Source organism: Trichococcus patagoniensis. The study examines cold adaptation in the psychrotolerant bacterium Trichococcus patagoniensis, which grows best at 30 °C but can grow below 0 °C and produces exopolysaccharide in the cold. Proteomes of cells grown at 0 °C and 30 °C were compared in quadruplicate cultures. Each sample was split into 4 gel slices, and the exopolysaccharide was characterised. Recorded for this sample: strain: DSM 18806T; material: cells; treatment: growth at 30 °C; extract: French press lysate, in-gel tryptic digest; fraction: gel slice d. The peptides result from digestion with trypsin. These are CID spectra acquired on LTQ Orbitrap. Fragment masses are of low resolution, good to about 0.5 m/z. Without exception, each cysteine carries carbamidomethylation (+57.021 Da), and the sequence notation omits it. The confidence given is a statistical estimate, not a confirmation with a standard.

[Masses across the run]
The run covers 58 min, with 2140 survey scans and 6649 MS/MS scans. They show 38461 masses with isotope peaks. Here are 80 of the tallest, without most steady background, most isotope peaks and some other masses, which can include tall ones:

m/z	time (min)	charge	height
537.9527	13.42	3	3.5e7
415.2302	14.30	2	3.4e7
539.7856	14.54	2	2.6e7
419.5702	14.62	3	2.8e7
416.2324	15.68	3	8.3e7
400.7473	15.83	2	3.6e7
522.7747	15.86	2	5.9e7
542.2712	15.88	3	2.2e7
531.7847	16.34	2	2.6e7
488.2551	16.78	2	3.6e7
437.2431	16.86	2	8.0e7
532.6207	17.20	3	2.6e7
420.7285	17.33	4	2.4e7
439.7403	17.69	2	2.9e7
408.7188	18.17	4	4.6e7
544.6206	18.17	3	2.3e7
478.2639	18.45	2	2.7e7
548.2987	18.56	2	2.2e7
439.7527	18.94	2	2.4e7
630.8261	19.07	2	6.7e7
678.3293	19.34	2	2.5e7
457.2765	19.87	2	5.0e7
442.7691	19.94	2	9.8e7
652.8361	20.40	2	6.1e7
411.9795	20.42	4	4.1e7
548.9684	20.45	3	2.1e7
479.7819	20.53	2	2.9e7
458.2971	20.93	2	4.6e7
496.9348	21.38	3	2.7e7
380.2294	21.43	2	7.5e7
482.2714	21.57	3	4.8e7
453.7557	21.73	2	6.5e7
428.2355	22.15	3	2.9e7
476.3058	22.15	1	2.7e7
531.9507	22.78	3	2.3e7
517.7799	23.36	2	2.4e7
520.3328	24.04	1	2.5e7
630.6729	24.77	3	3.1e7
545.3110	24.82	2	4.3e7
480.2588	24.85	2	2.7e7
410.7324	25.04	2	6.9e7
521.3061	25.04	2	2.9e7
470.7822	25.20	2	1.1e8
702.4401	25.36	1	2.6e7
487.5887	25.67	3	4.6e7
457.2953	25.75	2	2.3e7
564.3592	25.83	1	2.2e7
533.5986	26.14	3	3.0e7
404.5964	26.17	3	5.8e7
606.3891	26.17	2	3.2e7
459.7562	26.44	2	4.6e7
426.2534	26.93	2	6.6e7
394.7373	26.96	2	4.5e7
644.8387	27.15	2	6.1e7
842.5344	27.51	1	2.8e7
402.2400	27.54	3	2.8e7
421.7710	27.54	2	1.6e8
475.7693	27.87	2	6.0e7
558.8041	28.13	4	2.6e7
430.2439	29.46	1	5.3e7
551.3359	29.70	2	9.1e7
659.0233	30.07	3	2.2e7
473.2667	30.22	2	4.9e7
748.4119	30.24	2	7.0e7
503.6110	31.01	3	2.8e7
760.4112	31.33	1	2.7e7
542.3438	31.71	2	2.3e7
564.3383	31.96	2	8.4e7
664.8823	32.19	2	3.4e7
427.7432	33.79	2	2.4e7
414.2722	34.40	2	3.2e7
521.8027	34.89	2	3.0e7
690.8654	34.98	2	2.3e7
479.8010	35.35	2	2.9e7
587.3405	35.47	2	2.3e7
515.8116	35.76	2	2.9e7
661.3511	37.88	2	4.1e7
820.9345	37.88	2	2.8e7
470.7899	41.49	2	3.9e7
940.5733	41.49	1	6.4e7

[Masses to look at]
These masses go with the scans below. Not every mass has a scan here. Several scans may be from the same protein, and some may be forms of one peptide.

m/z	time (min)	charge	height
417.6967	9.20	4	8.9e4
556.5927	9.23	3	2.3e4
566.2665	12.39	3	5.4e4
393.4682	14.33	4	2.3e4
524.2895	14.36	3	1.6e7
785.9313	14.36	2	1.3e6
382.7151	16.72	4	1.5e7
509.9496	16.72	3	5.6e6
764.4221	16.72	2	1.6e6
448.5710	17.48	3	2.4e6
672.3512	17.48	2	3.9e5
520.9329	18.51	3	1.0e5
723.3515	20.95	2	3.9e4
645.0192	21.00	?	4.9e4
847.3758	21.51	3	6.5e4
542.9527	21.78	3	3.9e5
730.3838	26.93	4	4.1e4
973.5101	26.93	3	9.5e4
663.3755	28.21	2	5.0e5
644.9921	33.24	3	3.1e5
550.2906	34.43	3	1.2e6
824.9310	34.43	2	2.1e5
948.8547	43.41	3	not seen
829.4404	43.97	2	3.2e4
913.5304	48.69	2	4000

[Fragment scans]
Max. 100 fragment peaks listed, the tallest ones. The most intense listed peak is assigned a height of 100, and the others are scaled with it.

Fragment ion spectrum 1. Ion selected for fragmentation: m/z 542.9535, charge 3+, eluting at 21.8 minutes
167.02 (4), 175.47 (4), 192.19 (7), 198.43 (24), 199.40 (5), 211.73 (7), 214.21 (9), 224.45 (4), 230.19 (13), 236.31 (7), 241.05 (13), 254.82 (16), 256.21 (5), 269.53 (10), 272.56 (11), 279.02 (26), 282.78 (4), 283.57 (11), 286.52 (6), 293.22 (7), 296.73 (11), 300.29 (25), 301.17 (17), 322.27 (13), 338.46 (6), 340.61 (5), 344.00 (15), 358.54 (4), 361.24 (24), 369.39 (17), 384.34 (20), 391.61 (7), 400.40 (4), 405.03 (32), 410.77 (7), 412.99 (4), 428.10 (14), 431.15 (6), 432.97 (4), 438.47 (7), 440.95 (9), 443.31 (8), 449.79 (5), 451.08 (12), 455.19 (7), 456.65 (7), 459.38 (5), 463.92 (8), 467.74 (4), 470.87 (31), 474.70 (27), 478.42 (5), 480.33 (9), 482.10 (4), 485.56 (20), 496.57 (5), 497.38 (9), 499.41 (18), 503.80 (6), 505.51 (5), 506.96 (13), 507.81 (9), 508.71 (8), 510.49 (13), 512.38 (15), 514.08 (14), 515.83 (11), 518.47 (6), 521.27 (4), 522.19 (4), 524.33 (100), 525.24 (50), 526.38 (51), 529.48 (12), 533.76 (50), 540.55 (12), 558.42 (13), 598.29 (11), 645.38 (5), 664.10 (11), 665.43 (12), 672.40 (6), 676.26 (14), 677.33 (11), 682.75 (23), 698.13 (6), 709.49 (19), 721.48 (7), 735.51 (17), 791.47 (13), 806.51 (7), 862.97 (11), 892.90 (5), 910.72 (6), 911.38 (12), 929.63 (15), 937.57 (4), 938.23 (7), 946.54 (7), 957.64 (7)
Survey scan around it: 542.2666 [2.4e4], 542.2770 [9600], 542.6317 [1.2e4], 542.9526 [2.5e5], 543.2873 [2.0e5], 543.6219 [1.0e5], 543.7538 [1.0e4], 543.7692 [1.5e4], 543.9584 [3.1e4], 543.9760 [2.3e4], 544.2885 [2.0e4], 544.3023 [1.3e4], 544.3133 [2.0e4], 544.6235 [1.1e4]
Putative peptide: no peptide assigned

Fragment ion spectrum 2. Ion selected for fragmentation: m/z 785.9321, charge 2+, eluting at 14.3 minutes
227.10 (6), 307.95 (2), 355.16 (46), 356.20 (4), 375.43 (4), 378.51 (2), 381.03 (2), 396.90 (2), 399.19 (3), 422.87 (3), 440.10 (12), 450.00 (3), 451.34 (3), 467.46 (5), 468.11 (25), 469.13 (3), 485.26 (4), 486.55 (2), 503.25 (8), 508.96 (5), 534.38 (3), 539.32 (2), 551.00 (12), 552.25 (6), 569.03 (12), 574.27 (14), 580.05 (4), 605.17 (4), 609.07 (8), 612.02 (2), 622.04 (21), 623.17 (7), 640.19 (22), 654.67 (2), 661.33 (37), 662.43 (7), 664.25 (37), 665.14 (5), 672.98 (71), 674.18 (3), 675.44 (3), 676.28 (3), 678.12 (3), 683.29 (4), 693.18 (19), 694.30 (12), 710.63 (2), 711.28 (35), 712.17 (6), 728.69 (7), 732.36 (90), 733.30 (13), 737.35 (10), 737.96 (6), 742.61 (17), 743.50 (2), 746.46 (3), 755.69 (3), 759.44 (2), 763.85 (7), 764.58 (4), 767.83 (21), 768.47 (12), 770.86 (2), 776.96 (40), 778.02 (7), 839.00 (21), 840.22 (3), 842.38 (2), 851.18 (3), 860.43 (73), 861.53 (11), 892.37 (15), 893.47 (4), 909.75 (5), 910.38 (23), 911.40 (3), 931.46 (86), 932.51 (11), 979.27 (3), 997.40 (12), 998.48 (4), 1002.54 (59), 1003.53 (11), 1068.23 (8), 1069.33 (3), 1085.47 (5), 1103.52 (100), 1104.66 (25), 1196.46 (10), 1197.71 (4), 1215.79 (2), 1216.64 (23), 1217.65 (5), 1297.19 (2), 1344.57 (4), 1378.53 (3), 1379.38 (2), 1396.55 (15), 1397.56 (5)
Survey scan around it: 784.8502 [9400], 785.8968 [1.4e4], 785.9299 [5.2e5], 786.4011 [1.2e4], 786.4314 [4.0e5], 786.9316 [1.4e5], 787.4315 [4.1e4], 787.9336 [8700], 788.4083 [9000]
Putative peptide: PEQITAAKASAQTVR (prob. 99%)
From: Large ribosomal subunit protein uL22 (rplV, A0A2T5IP96)
Peak labels: 1103.52 y11; 732.36 y7; 931.46 y9; 860.43 y8; 672.98 y13 2+; 1002.54 y10; 355.16 b3; 776.96 precursor-H2O 2+; 661.33 y6; 711.28 b7; 1104.66 y11 isotope; 468.11 b4; 1216.64 y12; 910.38 b9; 640.19 b6; 1396.55 b14; 892.37 b9-H2O; 574.27 y5; 733.30 y7 isotope; 440.10 a4; 997.40 b10; 861.53 y8 isotope; 1003.53 y10 isotope; 932.51 y9 isotope; 737.35 y14 2+; 1196.46 b12; 503.25 y4; 609.07 y12 2+; 662.43 y6 isotope; 712.17 b7 isotope; 227.10 b2; 1085.47 y11-H2O; 1217.65 y12 isotope; 1397.56 b14 isotope; 683.29 a7; 485.26 y4-H2O; 998.48 b10 isotope; 356.20 b3 isotope; 911.40 b9 isotope; 469.13 b4 isotope; 842.38 y8-H2O

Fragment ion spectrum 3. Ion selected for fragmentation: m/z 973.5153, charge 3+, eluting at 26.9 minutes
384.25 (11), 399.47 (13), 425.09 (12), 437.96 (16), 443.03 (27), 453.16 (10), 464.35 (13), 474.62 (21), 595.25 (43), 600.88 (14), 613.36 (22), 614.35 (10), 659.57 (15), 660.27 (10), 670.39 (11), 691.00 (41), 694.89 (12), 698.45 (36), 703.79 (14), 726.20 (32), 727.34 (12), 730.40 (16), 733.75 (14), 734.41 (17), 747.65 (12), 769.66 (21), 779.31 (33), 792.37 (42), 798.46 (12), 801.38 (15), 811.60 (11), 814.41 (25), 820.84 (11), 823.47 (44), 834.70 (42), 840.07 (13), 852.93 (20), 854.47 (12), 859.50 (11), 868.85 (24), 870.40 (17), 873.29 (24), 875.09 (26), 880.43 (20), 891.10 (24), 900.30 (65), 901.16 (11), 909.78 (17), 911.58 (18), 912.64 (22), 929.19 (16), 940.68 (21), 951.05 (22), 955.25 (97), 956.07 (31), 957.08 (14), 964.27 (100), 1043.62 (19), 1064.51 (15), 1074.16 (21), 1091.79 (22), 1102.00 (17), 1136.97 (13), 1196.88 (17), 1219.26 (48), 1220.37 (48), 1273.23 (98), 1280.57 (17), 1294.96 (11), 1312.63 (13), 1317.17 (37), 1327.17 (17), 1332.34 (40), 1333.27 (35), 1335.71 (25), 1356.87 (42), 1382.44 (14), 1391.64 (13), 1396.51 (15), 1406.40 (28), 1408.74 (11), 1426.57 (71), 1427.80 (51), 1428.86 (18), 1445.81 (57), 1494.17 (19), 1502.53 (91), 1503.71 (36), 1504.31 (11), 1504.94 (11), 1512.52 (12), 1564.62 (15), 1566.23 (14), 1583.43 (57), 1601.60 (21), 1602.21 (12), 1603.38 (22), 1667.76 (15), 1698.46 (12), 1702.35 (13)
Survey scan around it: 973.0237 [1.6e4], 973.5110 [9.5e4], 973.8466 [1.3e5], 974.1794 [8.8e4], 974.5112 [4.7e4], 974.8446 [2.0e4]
Putative peptide: LVQSNQQSSDSVPAAAPTPAVTAPVQNIK (prob. 90%)
From: Biotin carboxyl carrier protein of acetyl-CoA carboxylase (C8U37_10973, A0A2T5IKE8)
Peak labels: 1273.23 b26 2+ or b12; 1583.43 b16; 823.47 y17 2+; 792.37 b16 2+; 698.45 y6; 1406.40 y14; 1335.71 y13; 873.29 y18 2+; 891.10 b18 2+; 870.40 y8; 1102.00 b23-H2O 2+; 703.79 y14 2+; 1512.52 b15

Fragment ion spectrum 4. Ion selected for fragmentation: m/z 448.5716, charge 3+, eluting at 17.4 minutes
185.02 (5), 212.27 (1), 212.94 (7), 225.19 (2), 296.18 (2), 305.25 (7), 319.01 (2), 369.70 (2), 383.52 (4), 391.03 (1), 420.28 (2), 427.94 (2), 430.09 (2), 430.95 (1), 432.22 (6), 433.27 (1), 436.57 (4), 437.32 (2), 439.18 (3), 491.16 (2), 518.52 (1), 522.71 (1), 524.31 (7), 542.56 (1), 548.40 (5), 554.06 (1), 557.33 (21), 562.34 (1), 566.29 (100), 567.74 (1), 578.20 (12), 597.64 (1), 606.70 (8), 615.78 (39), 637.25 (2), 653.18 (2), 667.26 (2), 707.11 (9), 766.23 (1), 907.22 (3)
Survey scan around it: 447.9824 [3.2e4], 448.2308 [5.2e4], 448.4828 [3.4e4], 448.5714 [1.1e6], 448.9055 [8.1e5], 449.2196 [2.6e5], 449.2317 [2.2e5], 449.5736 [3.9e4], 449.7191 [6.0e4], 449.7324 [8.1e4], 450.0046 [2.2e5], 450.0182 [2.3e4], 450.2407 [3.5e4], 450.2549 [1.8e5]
Putative peptide: IVSHSIESACLK (prob. 99%)
From: Peptide deformylase (def, A0A2T5IRD1)
Peak labels: 566.29 y10 2+; 615.78 y11 2+; 557.33 y10-H2O 2+; 578.20 y5; 707.11 y6; 606.70 y11-H2O 2+; 212.94 b2; 524.31 b5; 185.02 a2; 383.52 b7 2+; 907.22 y8; 637.25 b6; 420.28 y3; 491.16 y4

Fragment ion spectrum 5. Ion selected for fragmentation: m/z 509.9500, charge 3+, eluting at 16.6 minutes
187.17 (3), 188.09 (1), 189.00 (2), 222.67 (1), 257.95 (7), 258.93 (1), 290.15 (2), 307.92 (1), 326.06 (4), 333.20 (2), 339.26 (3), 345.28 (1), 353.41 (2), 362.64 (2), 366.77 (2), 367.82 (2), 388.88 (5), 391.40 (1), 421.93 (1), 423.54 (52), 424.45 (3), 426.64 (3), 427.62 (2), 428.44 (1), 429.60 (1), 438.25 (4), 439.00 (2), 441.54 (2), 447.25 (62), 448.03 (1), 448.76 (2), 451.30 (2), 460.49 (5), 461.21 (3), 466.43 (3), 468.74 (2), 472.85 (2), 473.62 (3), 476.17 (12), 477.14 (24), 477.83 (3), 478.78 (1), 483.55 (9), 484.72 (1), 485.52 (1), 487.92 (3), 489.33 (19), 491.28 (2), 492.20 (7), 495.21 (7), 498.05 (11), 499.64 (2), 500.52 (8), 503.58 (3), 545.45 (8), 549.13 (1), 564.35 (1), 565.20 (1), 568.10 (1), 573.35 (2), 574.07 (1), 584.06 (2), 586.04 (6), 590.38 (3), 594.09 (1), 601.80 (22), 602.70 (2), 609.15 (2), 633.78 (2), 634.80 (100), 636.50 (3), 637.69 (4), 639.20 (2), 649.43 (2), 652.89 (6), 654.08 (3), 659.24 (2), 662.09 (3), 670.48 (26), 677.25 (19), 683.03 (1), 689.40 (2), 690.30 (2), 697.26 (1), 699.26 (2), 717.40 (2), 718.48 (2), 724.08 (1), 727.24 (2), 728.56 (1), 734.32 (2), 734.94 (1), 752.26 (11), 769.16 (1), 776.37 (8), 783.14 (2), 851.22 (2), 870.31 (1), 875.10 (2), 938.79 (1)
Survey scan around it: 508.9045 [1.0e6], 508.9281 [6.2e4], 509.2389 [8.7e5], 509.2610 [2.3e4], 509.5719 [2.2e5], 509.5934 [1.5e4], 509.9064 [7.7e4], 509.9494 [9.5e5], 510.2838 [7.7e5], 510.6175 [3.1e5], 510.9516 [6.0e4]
Putative peptide: TSHITIVVSEKKEG (prob. 99%)
From: Large ribosomal subunit protein uL22 (rplV, A0A2T5IP96)
Peak labels: 447.25 y12 3+; 670.48 y12 2+; 601.80 y11 2+; 677.25 y6; 476.17 y13 3+; 752.26 b7; 776.37 y7; 545.45 y10 2+; 438.25 y8 2+; 326.06 b3; 461.21 y4; 590.38 y5; 333.20 y3

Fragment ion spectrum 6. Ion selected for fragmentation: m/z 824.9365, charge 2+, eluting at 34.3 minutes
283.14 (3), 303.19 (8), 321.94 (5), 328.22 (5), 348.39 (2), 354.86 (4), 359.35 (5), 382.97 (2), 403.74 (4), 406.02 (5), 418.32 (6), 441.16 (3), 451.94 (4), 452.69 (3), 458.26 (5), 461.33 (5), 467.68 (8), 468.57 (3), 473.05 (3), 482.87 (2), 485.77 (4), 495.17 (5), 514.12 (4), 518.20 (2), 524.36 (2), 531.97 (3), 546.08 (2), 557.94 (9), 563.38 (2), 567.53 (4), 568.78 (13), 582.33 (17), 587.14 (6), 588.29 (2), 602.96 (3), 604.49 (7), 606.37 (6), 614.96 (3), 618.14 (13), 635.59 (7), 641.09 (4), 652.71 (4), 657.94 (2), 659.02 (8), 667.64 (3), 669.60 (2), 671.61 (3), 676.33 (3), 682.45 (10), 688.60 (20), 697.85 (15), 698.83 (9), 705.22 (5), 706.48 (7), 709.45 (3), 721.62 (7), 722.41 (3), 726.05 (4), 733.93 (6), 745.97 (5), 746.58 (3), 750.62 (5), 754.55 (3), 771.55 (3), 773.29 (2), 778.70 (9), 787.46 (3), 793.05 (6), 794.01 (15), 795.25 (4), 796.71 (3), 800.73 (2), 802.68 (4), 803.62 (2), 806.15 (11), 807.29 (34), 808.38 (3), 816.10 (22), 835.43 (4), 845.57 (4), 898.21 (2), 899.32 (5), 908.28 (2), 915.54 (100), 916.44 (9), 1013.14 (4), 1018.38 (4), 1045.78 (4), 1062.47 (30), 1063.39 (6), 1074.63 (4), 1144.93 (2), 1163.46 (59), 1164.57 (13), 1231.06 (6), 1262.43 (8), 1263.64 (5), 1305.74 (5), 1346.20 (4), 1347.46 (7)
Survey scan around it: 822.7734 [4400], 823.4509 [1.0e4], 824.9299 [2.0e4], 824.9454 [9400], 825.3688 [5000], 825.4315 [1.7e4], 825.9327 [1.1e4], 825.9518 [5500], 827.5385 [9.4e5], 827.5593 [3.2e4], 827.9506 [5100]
Putative peptide: SADLVTFPLSAEDRK (prob. 99%)
From: Peptide deformylase (def, A0A2T5IRD1)
Peak labels: 915.54 y8; 1163.46 y10; 1062.47 y9; 816.10 precursor-H2O 2+; 688.60 y12 2+; 582.33 y10 2+; 618.14 y5; 1164.57 y10 isotope; 916.44 y8 isotope; 303.19 y2; 1063.39 y9 isotope; 587.14 b6; 705.22 y6; 588.29 b6 isotope

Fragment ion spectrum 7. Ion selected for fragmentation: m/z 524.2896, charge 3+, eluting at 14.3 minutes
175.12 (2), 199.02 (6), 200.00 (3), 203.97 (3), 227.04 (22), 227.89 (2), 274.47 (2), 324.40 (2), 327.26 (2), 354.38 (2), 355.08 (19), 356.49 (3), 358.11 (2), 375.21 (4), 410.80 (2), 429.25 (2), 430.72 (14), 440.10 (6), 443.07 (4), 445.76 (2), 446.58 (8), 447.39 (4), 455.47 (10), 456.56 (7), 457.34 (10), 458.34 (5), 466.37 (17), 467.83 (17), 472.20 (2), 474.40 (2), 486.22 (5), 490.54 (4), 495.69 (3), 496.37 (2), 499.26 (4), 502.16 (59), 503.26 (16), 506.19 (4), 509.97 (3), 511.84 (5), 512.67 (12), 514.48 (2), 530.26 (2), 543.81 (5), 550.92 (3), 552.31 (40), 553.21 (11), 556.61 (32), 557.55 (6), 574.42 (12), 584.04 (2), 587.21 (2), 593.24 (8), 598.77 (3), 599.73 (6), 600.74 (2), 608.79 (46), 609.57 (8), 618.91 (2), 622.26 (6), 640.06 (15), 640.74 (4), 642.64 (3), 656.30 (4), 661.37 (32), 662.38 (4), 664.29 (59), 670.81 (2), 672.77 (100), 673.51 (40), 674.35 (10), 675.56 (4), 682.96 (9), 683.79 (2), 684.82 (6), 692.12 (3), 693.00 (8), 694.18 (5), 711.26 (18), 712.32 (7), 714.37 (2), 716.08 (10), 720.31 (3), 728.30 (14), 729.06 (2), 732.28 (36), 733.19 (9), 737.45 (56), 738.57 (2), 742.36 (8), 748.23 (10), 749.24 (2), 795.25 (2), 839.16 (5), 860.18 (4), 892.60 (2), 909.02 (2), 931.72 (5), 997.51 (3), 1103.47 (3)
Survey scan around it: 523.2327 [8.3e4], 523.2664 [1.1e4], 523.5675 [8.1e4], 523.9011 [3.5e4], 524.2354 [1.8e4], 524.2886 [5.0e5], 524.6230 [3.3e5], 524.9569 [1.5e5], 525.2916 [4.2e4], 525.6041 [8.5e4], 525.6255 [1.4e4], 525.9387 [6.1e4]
Same neutral mass as scan 2, in a different charge state and at about the same time. Shared peaks include that scan's y4, y5, y6, y7, y11, y12 2+, y13 2+ and y14 2+.
Putative peptide: PEQITAAKASAQTVR (prob. 99%)
From: Large ribosomal subunit protein uL22 (rplV, A0A2T5IP96)
Peak labels: 672.77 y13 2+; 502.16 y10 2+; 737.45 y14 2+; 608.79 y12 2+; 552.31 y11 2+; 732.28 y7; 661.37 y6; 227.04 b2; 355.08 b3; 711.26 b7; 466.37 y9 2+; 503.26 y4; 728.30 y14-H2O 2+; 430.72 y8 2+; 574.42 y5; 457.34 y9-H2O 2+; 733.19 y7 isotope; 446.58 b9-H2O 2+; 712.32 b7 isotope; 199.02 a2; 622.26 b6-H2O; 375.21 y3; 499.26 b10 2+; 662.38 y6 isotope; 1103.47 y11; 997.51 b10; 598.77 b12 2+

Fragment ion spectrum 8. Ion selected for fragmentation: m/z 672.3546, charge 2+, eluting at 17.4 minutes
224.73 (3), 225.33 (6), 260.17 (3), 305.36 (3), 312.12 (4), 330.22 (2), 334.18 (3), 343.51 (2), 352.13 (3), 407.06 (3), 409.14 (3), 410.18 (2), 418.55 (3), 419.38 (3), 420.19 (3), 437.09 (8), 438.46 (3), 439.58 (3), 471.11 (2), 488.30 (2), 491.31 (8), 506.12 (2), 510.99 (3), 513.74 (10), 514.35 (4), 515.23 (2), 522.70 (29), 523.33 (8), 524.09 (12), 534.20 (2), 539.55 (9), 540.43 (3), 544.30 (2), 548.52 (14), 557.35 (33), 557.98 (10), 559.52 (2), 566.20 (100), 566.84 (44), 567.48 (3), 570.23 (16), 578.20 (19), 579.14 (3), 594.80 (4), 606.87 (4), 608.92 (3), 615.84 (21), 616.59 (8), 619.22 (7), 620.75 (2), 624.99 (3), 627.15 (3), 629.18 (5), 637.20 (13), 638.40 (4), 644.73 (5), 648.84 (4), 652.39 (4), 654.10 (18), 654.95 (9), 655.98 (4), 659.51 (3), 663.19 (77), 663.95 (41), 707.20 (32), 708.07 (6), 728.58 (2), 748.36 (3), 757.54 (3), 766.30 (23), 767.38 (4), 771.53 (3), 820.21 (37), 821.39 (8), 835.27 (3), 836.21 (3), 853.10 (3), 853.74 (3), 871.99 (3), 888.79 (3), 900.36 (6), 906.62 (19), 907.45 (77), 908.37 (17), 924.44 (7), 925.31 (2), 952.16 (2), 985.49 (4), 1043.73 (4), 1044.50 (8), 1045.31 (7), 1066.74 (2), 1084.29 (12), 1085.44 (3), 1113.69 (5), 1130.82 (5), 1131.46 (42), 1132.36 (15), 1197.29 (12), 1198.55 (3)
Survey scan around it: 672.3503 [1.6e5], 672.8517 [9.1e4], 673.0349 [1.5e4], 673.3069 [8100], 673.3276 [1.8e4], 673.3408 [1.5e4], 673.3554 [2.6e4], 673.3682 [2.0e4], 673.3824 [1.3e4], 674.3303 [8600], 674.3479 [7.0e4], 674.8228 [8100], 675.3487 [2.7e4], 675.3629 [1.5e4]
The same neutral mass as scan 4, at another charge and at about the same time. Shared peaks include scan 4's b6, y3, y4, y5, y6, y8, y10 2+ and y11 2+.
Putative peptide: IVSHSIESACLK (prob. 99%)
From: Peptide deformylase (def, A0A2T5IRD1)
Peak labels: 566.20 y10 2+; 663.19 precursor-H2O 2+; 907.45 y8; 1131.46 y10; 820.21 y7; 557.35 y10-H2O 2+; 707.20 y6; 522.70 y9 2+; 766.30 b7; 615.84 y11 2+; 578.20 y5; 908.37 y8 isotope; 1132.36 y10 isotope; 637.20 b6; 1197.29 b11; 524.09 b5; 1084.29 b10; 513.74 y9-H2O 2+; 1044.50 y9; 437.09 b4; 821.39 y7 isotope; 491.31 y4; 619.22 b6-H2O; 924.44 b9; 708.07 y6 isotope; 767.38 b7 isotope; 579.14 y5 isotope; 409.14 a4; 748.36 b7-H2O; 835.27 b8-H2O; 260.17 y2; 420.19 y3; 1085.44 b10 isotope; 925.31 b9 isotope; 506.12 b5-H2O

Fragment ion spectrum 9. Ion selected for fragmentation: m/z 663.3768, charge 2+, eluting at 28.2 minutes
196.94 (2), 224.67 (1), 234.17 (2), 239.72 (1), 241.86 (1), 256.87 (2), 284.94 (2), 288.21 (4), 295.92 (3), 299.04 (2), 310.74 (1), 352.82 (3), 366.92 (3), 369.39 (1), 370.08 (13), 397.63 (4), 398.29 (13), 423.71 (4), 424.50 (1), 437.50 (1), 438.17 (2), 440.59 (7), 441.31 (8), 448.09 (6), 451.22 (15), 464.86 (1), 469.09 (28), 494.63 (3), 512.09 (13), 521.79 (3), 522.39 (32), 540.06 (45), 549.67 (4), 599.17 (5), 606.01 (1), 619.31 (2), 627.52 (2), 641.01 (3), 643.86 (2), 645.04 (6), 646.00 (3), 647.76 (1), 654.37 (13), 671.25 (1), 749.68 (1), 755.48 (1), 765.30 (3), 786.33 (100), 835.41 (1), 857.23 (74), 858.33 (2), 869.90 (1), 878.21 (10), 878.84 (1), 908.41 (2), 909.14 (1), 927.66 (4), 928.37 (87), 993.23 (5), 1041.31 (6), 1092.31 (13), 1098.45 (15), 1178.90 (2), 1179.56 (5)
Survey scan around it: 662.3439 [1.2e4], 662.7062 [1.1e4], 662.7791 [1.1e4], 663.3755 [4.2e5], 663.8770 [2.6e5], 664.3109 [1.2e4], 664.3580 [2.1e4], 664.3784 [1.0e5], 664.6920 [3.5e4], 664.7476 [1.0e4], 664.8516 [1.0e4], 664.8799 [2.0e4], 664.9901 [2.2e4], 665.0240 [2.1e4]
Putative peptide: AGVGLAAPQIDVSK (prob. 99%)
From: Peptide deformylase (def, A0A2T5IRD1)
Peak labels: 786.33 y7; 928.37 y9; 857.23 y8; 540.06 b7; 469.09 b6; 1098.45 y11; 451.22 b6-H2O; 654.37 precursor-H2O 2+; 512.09 y10-H2O 2+ or a7; 1092.31 b12; 370.08 a5; 398.29 b5; 878.21 b10; 1041.31 y10; 448.09 y4; 993.23 b11; 599.17 y12 2+; 549.67 y11 2+; 765.30 b9; 256.87 a4; 234.17 y2; 858.33 y8 isotope

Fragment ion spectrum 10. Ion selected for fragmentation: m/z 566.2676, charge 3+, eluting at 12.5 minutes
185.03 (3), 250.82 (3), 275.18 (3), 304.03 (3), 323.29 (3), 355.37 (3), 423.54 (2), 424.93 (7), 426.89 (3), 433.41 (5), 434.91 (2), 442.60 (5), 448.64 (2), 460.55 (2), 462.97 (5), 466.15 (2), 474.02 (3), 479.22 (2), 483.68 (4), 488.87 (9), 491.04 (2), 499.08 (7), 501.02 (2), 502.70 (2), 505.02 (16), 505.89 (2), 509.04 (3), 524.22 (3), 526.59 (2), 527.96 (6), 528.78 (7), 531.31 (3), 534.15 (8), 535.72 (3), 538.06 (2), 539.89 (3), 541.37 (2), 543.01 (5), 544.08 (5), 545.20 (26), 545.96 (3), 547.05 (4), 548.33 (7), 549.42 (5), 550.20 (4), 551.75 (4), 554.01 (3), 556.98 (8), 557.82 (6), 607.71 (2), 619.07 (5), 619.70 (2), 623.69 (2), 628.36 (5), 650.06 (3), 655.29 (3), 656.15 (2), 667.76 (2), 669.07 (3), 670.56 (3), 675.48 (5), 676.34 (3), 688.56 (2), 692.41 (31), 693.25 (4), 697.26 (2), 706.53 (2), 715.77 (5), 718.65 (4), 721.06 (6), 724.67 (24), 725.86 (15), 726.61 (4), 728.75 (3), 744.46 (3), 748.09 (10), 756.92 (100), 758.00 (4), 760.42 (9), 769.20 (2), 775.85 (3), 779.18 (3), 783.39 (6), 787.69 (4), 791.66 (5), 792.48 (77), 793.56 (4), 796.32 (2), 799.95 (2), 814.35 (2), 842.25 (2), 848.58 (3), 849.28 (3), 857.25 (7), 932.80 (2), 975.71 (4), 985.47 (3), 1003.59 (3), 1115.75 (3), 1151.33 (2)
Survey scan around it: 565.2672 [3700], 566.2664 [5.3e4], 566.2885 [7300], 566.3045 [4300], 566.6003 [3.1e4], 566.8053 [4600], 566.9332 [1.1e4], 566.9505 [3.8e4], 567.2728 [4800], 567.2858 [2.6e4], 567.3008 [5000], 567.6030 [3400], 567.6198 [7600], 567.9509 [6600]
Putative peptide: IAEM[Oxidation]M[Oxidation]LQGKTEEER (prob. 99%)
From: Putative inner membrane protein DUF1819 (C8U37_11463, A0A2T5IHJ8)
Peak labels: 756.92 y12 2+; 792.48 y13 2+; 692.41 y11 2+; 545.20 y9 2+ or y4-NH3; 505.02 y12 3+; 748.09 y12-H2O 2+; 488.87 y8 2+

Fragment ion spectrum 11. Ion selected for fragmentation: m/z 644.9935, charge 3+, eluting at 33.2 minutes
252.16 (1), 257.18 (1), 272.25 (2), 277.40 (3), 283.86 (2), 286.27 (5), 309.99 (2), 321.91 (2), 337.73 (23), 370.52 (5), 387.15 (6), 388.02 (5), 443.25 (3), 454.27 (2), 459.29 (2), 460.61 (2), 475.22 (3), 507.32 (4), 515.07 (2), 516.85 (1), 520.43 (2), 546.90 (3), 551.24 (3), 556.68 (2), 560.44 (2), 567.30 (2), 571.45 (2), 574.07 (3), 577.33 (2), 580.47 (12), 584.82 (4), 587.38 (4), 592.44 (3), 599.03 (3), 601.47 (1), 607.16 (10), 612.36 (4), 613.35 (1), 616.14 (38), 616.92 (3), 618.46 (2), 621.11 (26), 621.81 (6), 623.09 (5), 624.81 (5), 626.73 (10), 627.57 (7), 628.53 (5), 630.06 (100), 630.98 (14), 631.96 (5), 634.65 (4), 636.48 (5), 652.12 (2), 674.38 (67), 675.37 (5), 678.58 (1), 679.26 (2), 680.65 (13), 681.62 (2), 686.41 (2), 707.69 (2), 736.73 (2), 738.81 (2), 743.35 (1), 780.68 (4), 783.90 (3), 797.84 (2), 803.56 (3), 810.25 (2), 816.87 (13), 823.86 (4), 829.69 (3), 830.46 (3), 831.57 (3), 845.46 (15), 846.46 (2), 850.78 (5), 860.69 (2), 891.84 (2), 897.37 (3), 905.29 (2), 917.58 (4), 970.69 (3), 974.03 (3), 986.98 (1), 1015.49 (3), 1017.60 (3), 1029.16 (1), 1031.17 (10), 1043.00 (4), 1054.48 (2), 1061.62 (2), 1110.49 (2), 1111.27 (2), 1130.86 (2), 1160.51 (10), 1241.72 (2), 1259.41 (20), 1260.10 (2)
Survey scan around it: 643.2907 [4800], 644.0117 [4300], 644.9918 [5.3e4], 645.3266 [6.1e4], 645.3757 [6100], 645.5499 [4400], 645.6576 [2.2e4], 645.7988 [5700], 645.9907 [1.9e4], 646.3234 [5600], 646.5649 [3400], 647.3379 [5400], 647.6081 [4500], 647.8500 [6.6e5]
Putative peptide: GGEGCLSVDREVPGFVVR (prob. 99%)
From: Peptide deformylase (def, A0A2T5IRD1)
Peak labels: 630.06 b12 2+; 674.38 y6; 621.11 b12-H2O 2+; 337.73 y6 2+; 1259.41 b12; 845.46 y15 2+; 680.65 y12 2+; 816.87 y14 2+; 580.47 b11 2+; 607.16 y16 3+; 1160.51 b11; 1031.17 b10; 675.37 y6 isotope; 587.38 y10 2+; 830.46 b16 2+; 574.07 b6

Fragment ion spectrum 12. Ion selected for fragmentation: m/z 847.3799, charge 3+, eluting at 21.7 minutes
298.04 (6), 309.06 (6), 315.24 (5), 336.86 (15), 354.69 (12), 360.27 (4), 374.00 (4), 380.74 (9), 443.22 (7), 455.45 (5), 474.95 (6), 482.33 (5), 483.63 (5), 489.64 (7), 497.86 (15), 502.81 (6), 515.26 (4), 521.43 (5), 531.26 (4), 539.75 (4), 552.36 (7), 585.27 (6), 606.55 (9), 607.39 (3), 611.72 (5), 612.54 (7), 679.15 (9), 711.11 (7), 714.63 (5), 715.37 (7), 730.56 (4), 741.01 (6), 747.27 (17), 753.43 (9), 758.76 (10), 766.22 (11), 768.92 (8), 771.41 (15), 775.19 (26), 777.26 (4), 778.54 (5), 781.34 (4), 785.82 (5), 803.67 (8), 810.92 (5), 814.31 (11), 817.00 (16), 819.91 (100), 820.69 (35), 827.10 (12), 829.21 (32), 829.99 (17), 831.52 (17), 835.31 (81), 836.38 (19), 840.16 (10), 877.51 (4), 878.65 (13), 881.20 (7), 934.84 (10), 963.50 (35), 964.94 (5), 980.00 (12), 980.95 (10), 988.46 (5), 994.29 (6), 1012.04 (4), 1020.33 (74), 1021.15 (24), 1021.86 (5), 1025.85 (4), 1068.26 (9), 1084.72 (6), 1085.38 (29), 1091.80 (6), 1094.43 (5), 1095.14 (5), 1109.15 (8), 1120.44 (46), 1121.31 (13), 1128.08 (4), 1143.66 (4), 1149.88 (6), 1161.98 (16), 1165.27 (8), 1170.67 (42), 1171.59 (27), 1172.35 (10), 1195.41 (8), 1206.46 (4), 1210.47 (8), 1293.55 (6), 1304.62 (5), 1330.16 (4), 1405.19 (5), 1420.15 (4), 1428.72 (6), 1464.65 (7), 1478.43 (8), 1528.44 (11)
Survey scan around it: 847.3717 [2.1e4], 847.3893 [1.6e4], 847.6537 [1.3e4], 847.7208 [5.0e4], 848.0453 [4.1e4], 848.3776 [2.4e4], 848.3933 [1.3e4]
Putative peptide: QATAENGDIVIAM[Oxidation]TDDDEATCKR (prob. 99%)
From: LexA repressor (lexA, A0A2T5IKB2)
Peak labels: 1020.33 y18 2+; 1120.44 y20 2+; 1170.67 y21 2+; 963.50 y17 2+; 1085.38 y19 2+; 747.27 y6-NH3 or y20 3+; 831.52 b16 2+; 1161.98 y21-H2O 2+; 771.41 y13 2+; 336.86 b7 2+; 497.86 y8 2+; 980.00 b19-H2O 2+; 934.84 y16 2+; 679.15 y11 2+; 1210.47 y10; 994.29 y8; 1428.72 y12; 1206.46 y22 2+; 877.51 y15 2+

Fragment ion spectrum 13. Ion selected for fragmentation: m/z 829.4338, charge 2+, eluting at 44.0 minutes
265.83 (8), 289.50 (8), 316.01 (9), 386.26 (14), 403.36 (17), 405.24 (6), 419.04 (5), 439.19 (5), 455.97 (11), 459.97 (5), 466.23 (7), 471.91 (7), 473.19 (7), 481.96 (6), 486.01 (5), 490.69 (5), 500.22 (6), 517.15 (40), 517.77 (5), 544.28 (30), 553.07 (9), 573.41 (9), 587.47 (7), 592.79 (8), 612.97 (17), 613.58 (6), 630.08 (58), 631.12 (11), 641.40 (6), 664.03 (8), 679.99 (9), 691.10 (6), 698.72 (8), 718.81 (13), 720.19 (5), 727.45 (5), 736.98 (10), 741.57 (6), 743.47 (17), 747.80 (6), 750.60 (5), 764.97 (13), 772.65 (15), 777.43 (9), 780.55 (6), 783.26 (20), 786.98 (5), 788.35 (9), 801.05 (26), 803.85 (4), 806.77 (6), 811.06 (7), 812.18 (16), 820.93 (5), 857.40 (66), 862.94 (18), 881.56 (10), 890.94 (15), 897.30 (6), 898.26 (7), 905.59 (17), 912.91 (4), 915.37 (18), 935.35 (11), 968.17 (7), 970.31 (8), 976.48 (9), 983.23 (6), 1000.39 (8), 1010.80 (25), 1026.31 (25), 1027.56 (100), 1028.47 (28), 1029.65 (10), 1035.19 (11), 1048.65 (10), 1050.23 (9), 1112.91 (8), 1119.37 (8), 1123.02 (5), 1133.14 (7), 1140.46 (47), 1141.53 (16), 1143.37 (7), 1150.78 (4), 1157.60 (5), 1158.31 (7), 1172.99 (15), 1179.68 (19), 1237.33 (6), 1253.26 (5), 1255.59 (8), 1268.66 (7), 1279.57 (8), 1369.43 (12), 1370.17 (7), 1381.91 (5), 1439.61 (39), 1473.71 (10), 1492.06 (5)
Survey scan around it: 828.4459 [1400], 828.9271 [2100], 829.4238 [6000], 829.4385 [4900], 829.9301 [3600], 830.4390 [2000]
Putative peptide: SSDDILGLNILNNNR (prob. 99%)
From: Histidine triad (HIT) family protein (C8U37_10139, A0A2T5IQU2)
Peak labels: 1027.56 y9; 857.40 y7; 630.08 y5; 1140.46 y10; 517.15 y4; 783.26 b8-H2O; 915.37 b9; 403.36 y3; 743.47 y6; 970.31 y8; 1255.59 b12; 898.26 b9-NH3; 405.24 b4; 897.30 b9-H2O

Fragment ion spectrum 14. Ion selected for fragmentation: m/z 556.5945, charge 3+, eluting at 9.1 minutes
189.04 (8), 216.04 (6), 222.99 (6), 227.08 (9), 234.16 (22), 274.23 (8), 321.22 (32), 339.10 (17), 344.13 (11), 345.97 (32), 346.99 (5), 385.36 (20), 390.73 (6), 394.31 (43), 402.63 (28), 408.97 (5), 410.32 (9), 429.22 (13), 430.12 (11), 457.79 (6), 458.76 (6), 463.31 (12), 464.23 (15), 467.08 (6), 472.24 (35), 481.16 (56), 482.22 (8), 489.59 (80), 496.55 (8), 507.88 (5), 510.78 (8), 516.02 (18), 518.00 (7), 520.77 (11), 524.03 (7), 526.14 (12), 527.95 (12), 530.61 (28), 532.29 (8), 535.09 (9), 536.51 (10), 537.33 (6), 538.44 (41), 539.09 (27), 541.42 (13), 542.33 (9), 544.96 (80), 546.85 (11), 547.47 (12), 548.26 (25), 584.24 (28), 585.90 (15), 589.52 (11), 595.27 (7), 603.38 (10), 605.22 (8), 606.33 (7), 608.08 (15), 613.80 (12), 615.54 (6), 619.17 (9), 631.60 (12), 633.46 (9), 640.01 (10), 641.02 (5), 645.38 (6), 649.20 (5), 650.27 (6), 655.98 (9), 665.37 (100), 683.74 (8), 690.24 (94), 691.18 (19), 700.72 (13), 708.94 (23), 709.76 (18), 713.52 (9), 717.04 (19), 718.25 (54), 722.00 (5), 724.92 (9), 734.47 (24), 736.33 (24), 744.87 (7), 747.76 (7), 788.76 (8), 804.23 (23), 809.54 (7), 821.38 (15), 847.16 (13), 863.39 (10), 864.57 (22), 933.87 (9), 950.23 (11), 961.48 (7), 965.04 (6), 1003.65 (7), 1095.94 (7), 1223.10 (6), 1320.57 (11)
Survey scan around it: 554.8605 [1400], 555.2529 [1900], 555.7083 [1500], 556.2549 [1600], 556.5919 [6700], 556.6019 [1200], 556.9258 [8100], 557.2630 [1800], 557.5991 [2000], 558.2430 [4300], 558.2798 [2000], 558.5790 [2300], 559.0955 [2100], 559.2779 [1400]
Putative peptide: SNHYYAKNPETESK (prob. 99%)
From: 16S rRNA m(2)G 1207 methyltransferase (C8U37_1114, A0A2T5IJC3)
Peak labels: 665.37 b5 or y11 2+; 690.24 y6; 489.59 b8 2+ or y12 3+; 718.25 b12 2+ or b6-H2O; 538.44 b9 2+; 345.97 y6 2+; 584.24 y10 2+; 402.63 y7 2+ or b10 3+; 736.33 b6; 708.94 b12-H2O 2+; 804.23 y7; 864.57 b7; 234.16 y2; 691.18 y6 isotope; 339.10 b3; 464.23 y4; 527.95 y13 3+; 1003.65 y9; 961.48 b8-NH3; 457.79 y8-H2O 2+; 467.08 y8 2+

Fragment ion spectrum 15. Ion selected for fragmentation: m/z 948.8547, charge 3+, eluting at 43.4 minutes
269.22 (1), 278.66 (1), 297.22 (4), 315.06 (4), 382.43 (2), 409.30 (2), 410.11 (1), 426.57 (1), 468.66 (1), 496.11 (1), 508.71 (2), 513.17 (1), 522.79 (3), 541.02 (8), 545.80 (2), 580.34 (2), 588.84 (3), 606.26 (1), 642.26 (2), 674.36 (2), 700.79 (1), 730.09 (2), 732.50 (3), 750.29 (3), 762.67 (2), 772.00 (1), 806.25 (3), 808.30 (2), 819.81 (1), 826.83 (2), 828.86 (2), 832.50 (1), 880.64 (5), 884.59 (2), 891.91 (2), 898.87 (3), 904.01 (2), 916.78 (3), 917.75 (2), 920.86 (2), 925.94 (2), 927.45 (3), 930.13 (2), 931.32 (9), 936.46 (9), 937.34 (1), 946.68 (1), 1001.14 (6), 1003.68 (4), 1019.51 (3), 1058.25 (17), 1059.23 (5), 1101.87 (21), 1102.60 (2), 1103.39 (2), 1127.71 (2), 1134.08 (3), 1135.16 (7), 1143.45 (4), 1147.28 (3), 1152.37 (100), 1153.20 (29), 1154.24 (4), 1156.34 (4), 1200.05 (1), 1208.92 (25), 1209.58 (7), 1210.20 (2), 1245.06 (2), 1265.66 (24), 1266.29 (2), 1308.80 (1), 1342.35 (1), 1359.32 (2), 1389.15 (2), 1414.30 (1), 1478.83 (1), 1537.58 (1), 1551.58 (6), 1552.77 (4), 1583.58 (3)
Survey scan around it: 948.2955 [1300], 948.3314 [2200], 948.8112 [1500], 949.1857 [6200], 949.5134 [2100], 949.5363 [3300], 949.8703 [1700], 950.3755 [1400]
Putative peptide: EGQIITSPIVGVVYLSPTPDAKPYATK (prob. 90%)
From: Biotin carboxyl carrier protein of acetyl-CoA carboxylase (C8U37_10973, A0A2T5IKE8)
Peak labels: 1152.37 y22 2+; 1208.92 y23 2+; 1265.66 y24 2+; 1101.87 y21 2+; 1058.25 y20 2+; 541.02 b5; 1551.58 y14; 315.06 b3; 1143.45 y22-H2O 2+; 1552.77 y14 isotope; 828.86 b16 2+; 904.01 y17 2+; 642.26 b6

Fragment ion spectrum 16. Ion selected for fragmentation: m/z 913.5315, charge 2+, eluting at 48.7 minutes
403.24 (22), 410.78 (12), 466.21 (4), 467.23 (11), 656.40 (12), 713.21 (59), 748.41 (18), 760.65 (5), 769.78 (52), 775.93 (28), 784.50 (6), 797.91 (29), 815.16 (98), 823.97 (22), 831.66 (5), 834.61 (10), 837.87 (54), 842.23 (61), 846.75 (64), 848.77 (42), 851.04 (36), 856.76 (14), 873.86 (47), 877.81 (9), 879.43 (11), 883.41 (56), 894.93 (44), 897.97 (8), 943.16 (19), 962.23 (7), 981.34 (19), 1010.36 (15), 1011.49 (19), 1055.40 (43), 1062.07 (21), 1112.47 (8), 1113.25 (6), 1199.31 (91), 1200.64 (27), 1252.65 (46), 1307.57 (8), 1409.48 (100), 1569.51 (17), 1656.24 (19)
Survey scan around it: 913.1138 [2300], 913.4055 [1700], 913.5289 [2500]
Putative peptide: unassigned

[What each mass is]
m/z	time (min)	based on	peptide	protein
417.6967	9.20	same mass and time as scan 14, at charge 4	SNHYYAKNPETESK	16S rRNA m(2)G 1207 methyltransferase (A0A2T5IJC3)
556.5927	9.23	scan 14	SNHYYAKNPETESK	16S rRNA m(2)G 1207 methyltransferase (A0A2T5IJC3)
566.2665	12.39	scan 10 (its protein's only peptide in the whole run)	IAEM[Oxidation]M[Oxidation]LQGKTEEER	Putative inner membrane protein DUF1819 (A0A2T5IHJ8) (rests on one peptide)
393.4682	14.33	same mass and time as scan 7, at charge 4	PEQITAAKASAQTVR	rplV
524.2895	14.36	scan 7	PEQITAAKASAQTVR	rplV
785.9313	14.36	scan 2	PEQITAAKASAQTVR	rplV
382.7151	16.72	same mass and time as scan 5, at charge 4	TSHITIVVSEKKEG	rplV
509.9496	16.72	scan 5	TSHITIVVSEKKEG	rplV
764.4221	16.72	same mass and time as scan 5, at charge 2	TSHITIVVSEKKEG	rplV
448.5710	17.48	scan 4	IVSHSIESACLK	def
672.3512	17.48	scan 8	IVSHSIESACLK	def
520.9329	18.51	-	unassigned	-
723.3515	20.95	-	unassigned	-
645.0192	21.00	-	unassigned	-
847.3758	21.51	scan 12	QATAENGDIVIAM[Oxidation]TDDDEATCKR	lexA
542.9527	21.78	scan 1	unassigned	-
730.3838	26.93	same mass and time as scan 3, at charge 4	LVQSNQQSSDSVPAAAPTPAVTAPVQNIK	Biotin carboxyl carrier protein of acetyl-CoA carboxylase (A0A2T5IKE8)
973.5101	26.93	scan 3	LVQSNQQSSDSVPAAAPTPAVTAPVQNIK	Biotin carboxyl carrier protein of acetyl-CoA carboxylase (A0A2T5IKE8)
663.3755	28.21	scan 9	AGVGLAAPQIDVSK	def
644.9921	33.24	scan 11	GGEGCLSVDREVPGFVVR	def
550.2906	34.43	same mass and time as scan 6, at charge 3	SADLVTFPLSAEDRK	def
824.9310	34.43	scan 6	SADLVTFPLSAEDRK	def
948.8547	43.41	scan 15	EGQIITSPIVGVVYLSPTPDAKPYATK	Biotin carboxyl carrier protein of acetyl-CoA carboxylase (A0A2T5IKE8)
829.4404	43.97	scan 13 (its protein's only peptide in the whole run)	SSDDILGLNILNNNR	Histidine triad (HIT) family protein (A0A2T5IQU2) (rests on one peptide)
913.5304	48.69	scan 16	unassigned	-

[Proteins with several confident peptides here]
- Scans 2, 5 and 7: 2 peptides of Large ribosomal subunit protein uL22 (rplV, A0A2T5IP96). These scans cover residues 2-16 and 105-118 of its 118 residues.
- Scans 3 and 15: 2 peptides of Biotin carboxyl carrier protein of acetyl-CoA carboxylase (C8U37_10973, A0A2T5IKE8). These scans cover residues 37-65 and 76-102 of its 153 residues.
- Scans 4, 6, 8, 9 and 11: 4 peptides of Peptide deformylase (def, A0A2T5IRD1). These scans cover residues 18-32, 57-70 and 97-126 of its 186 residues.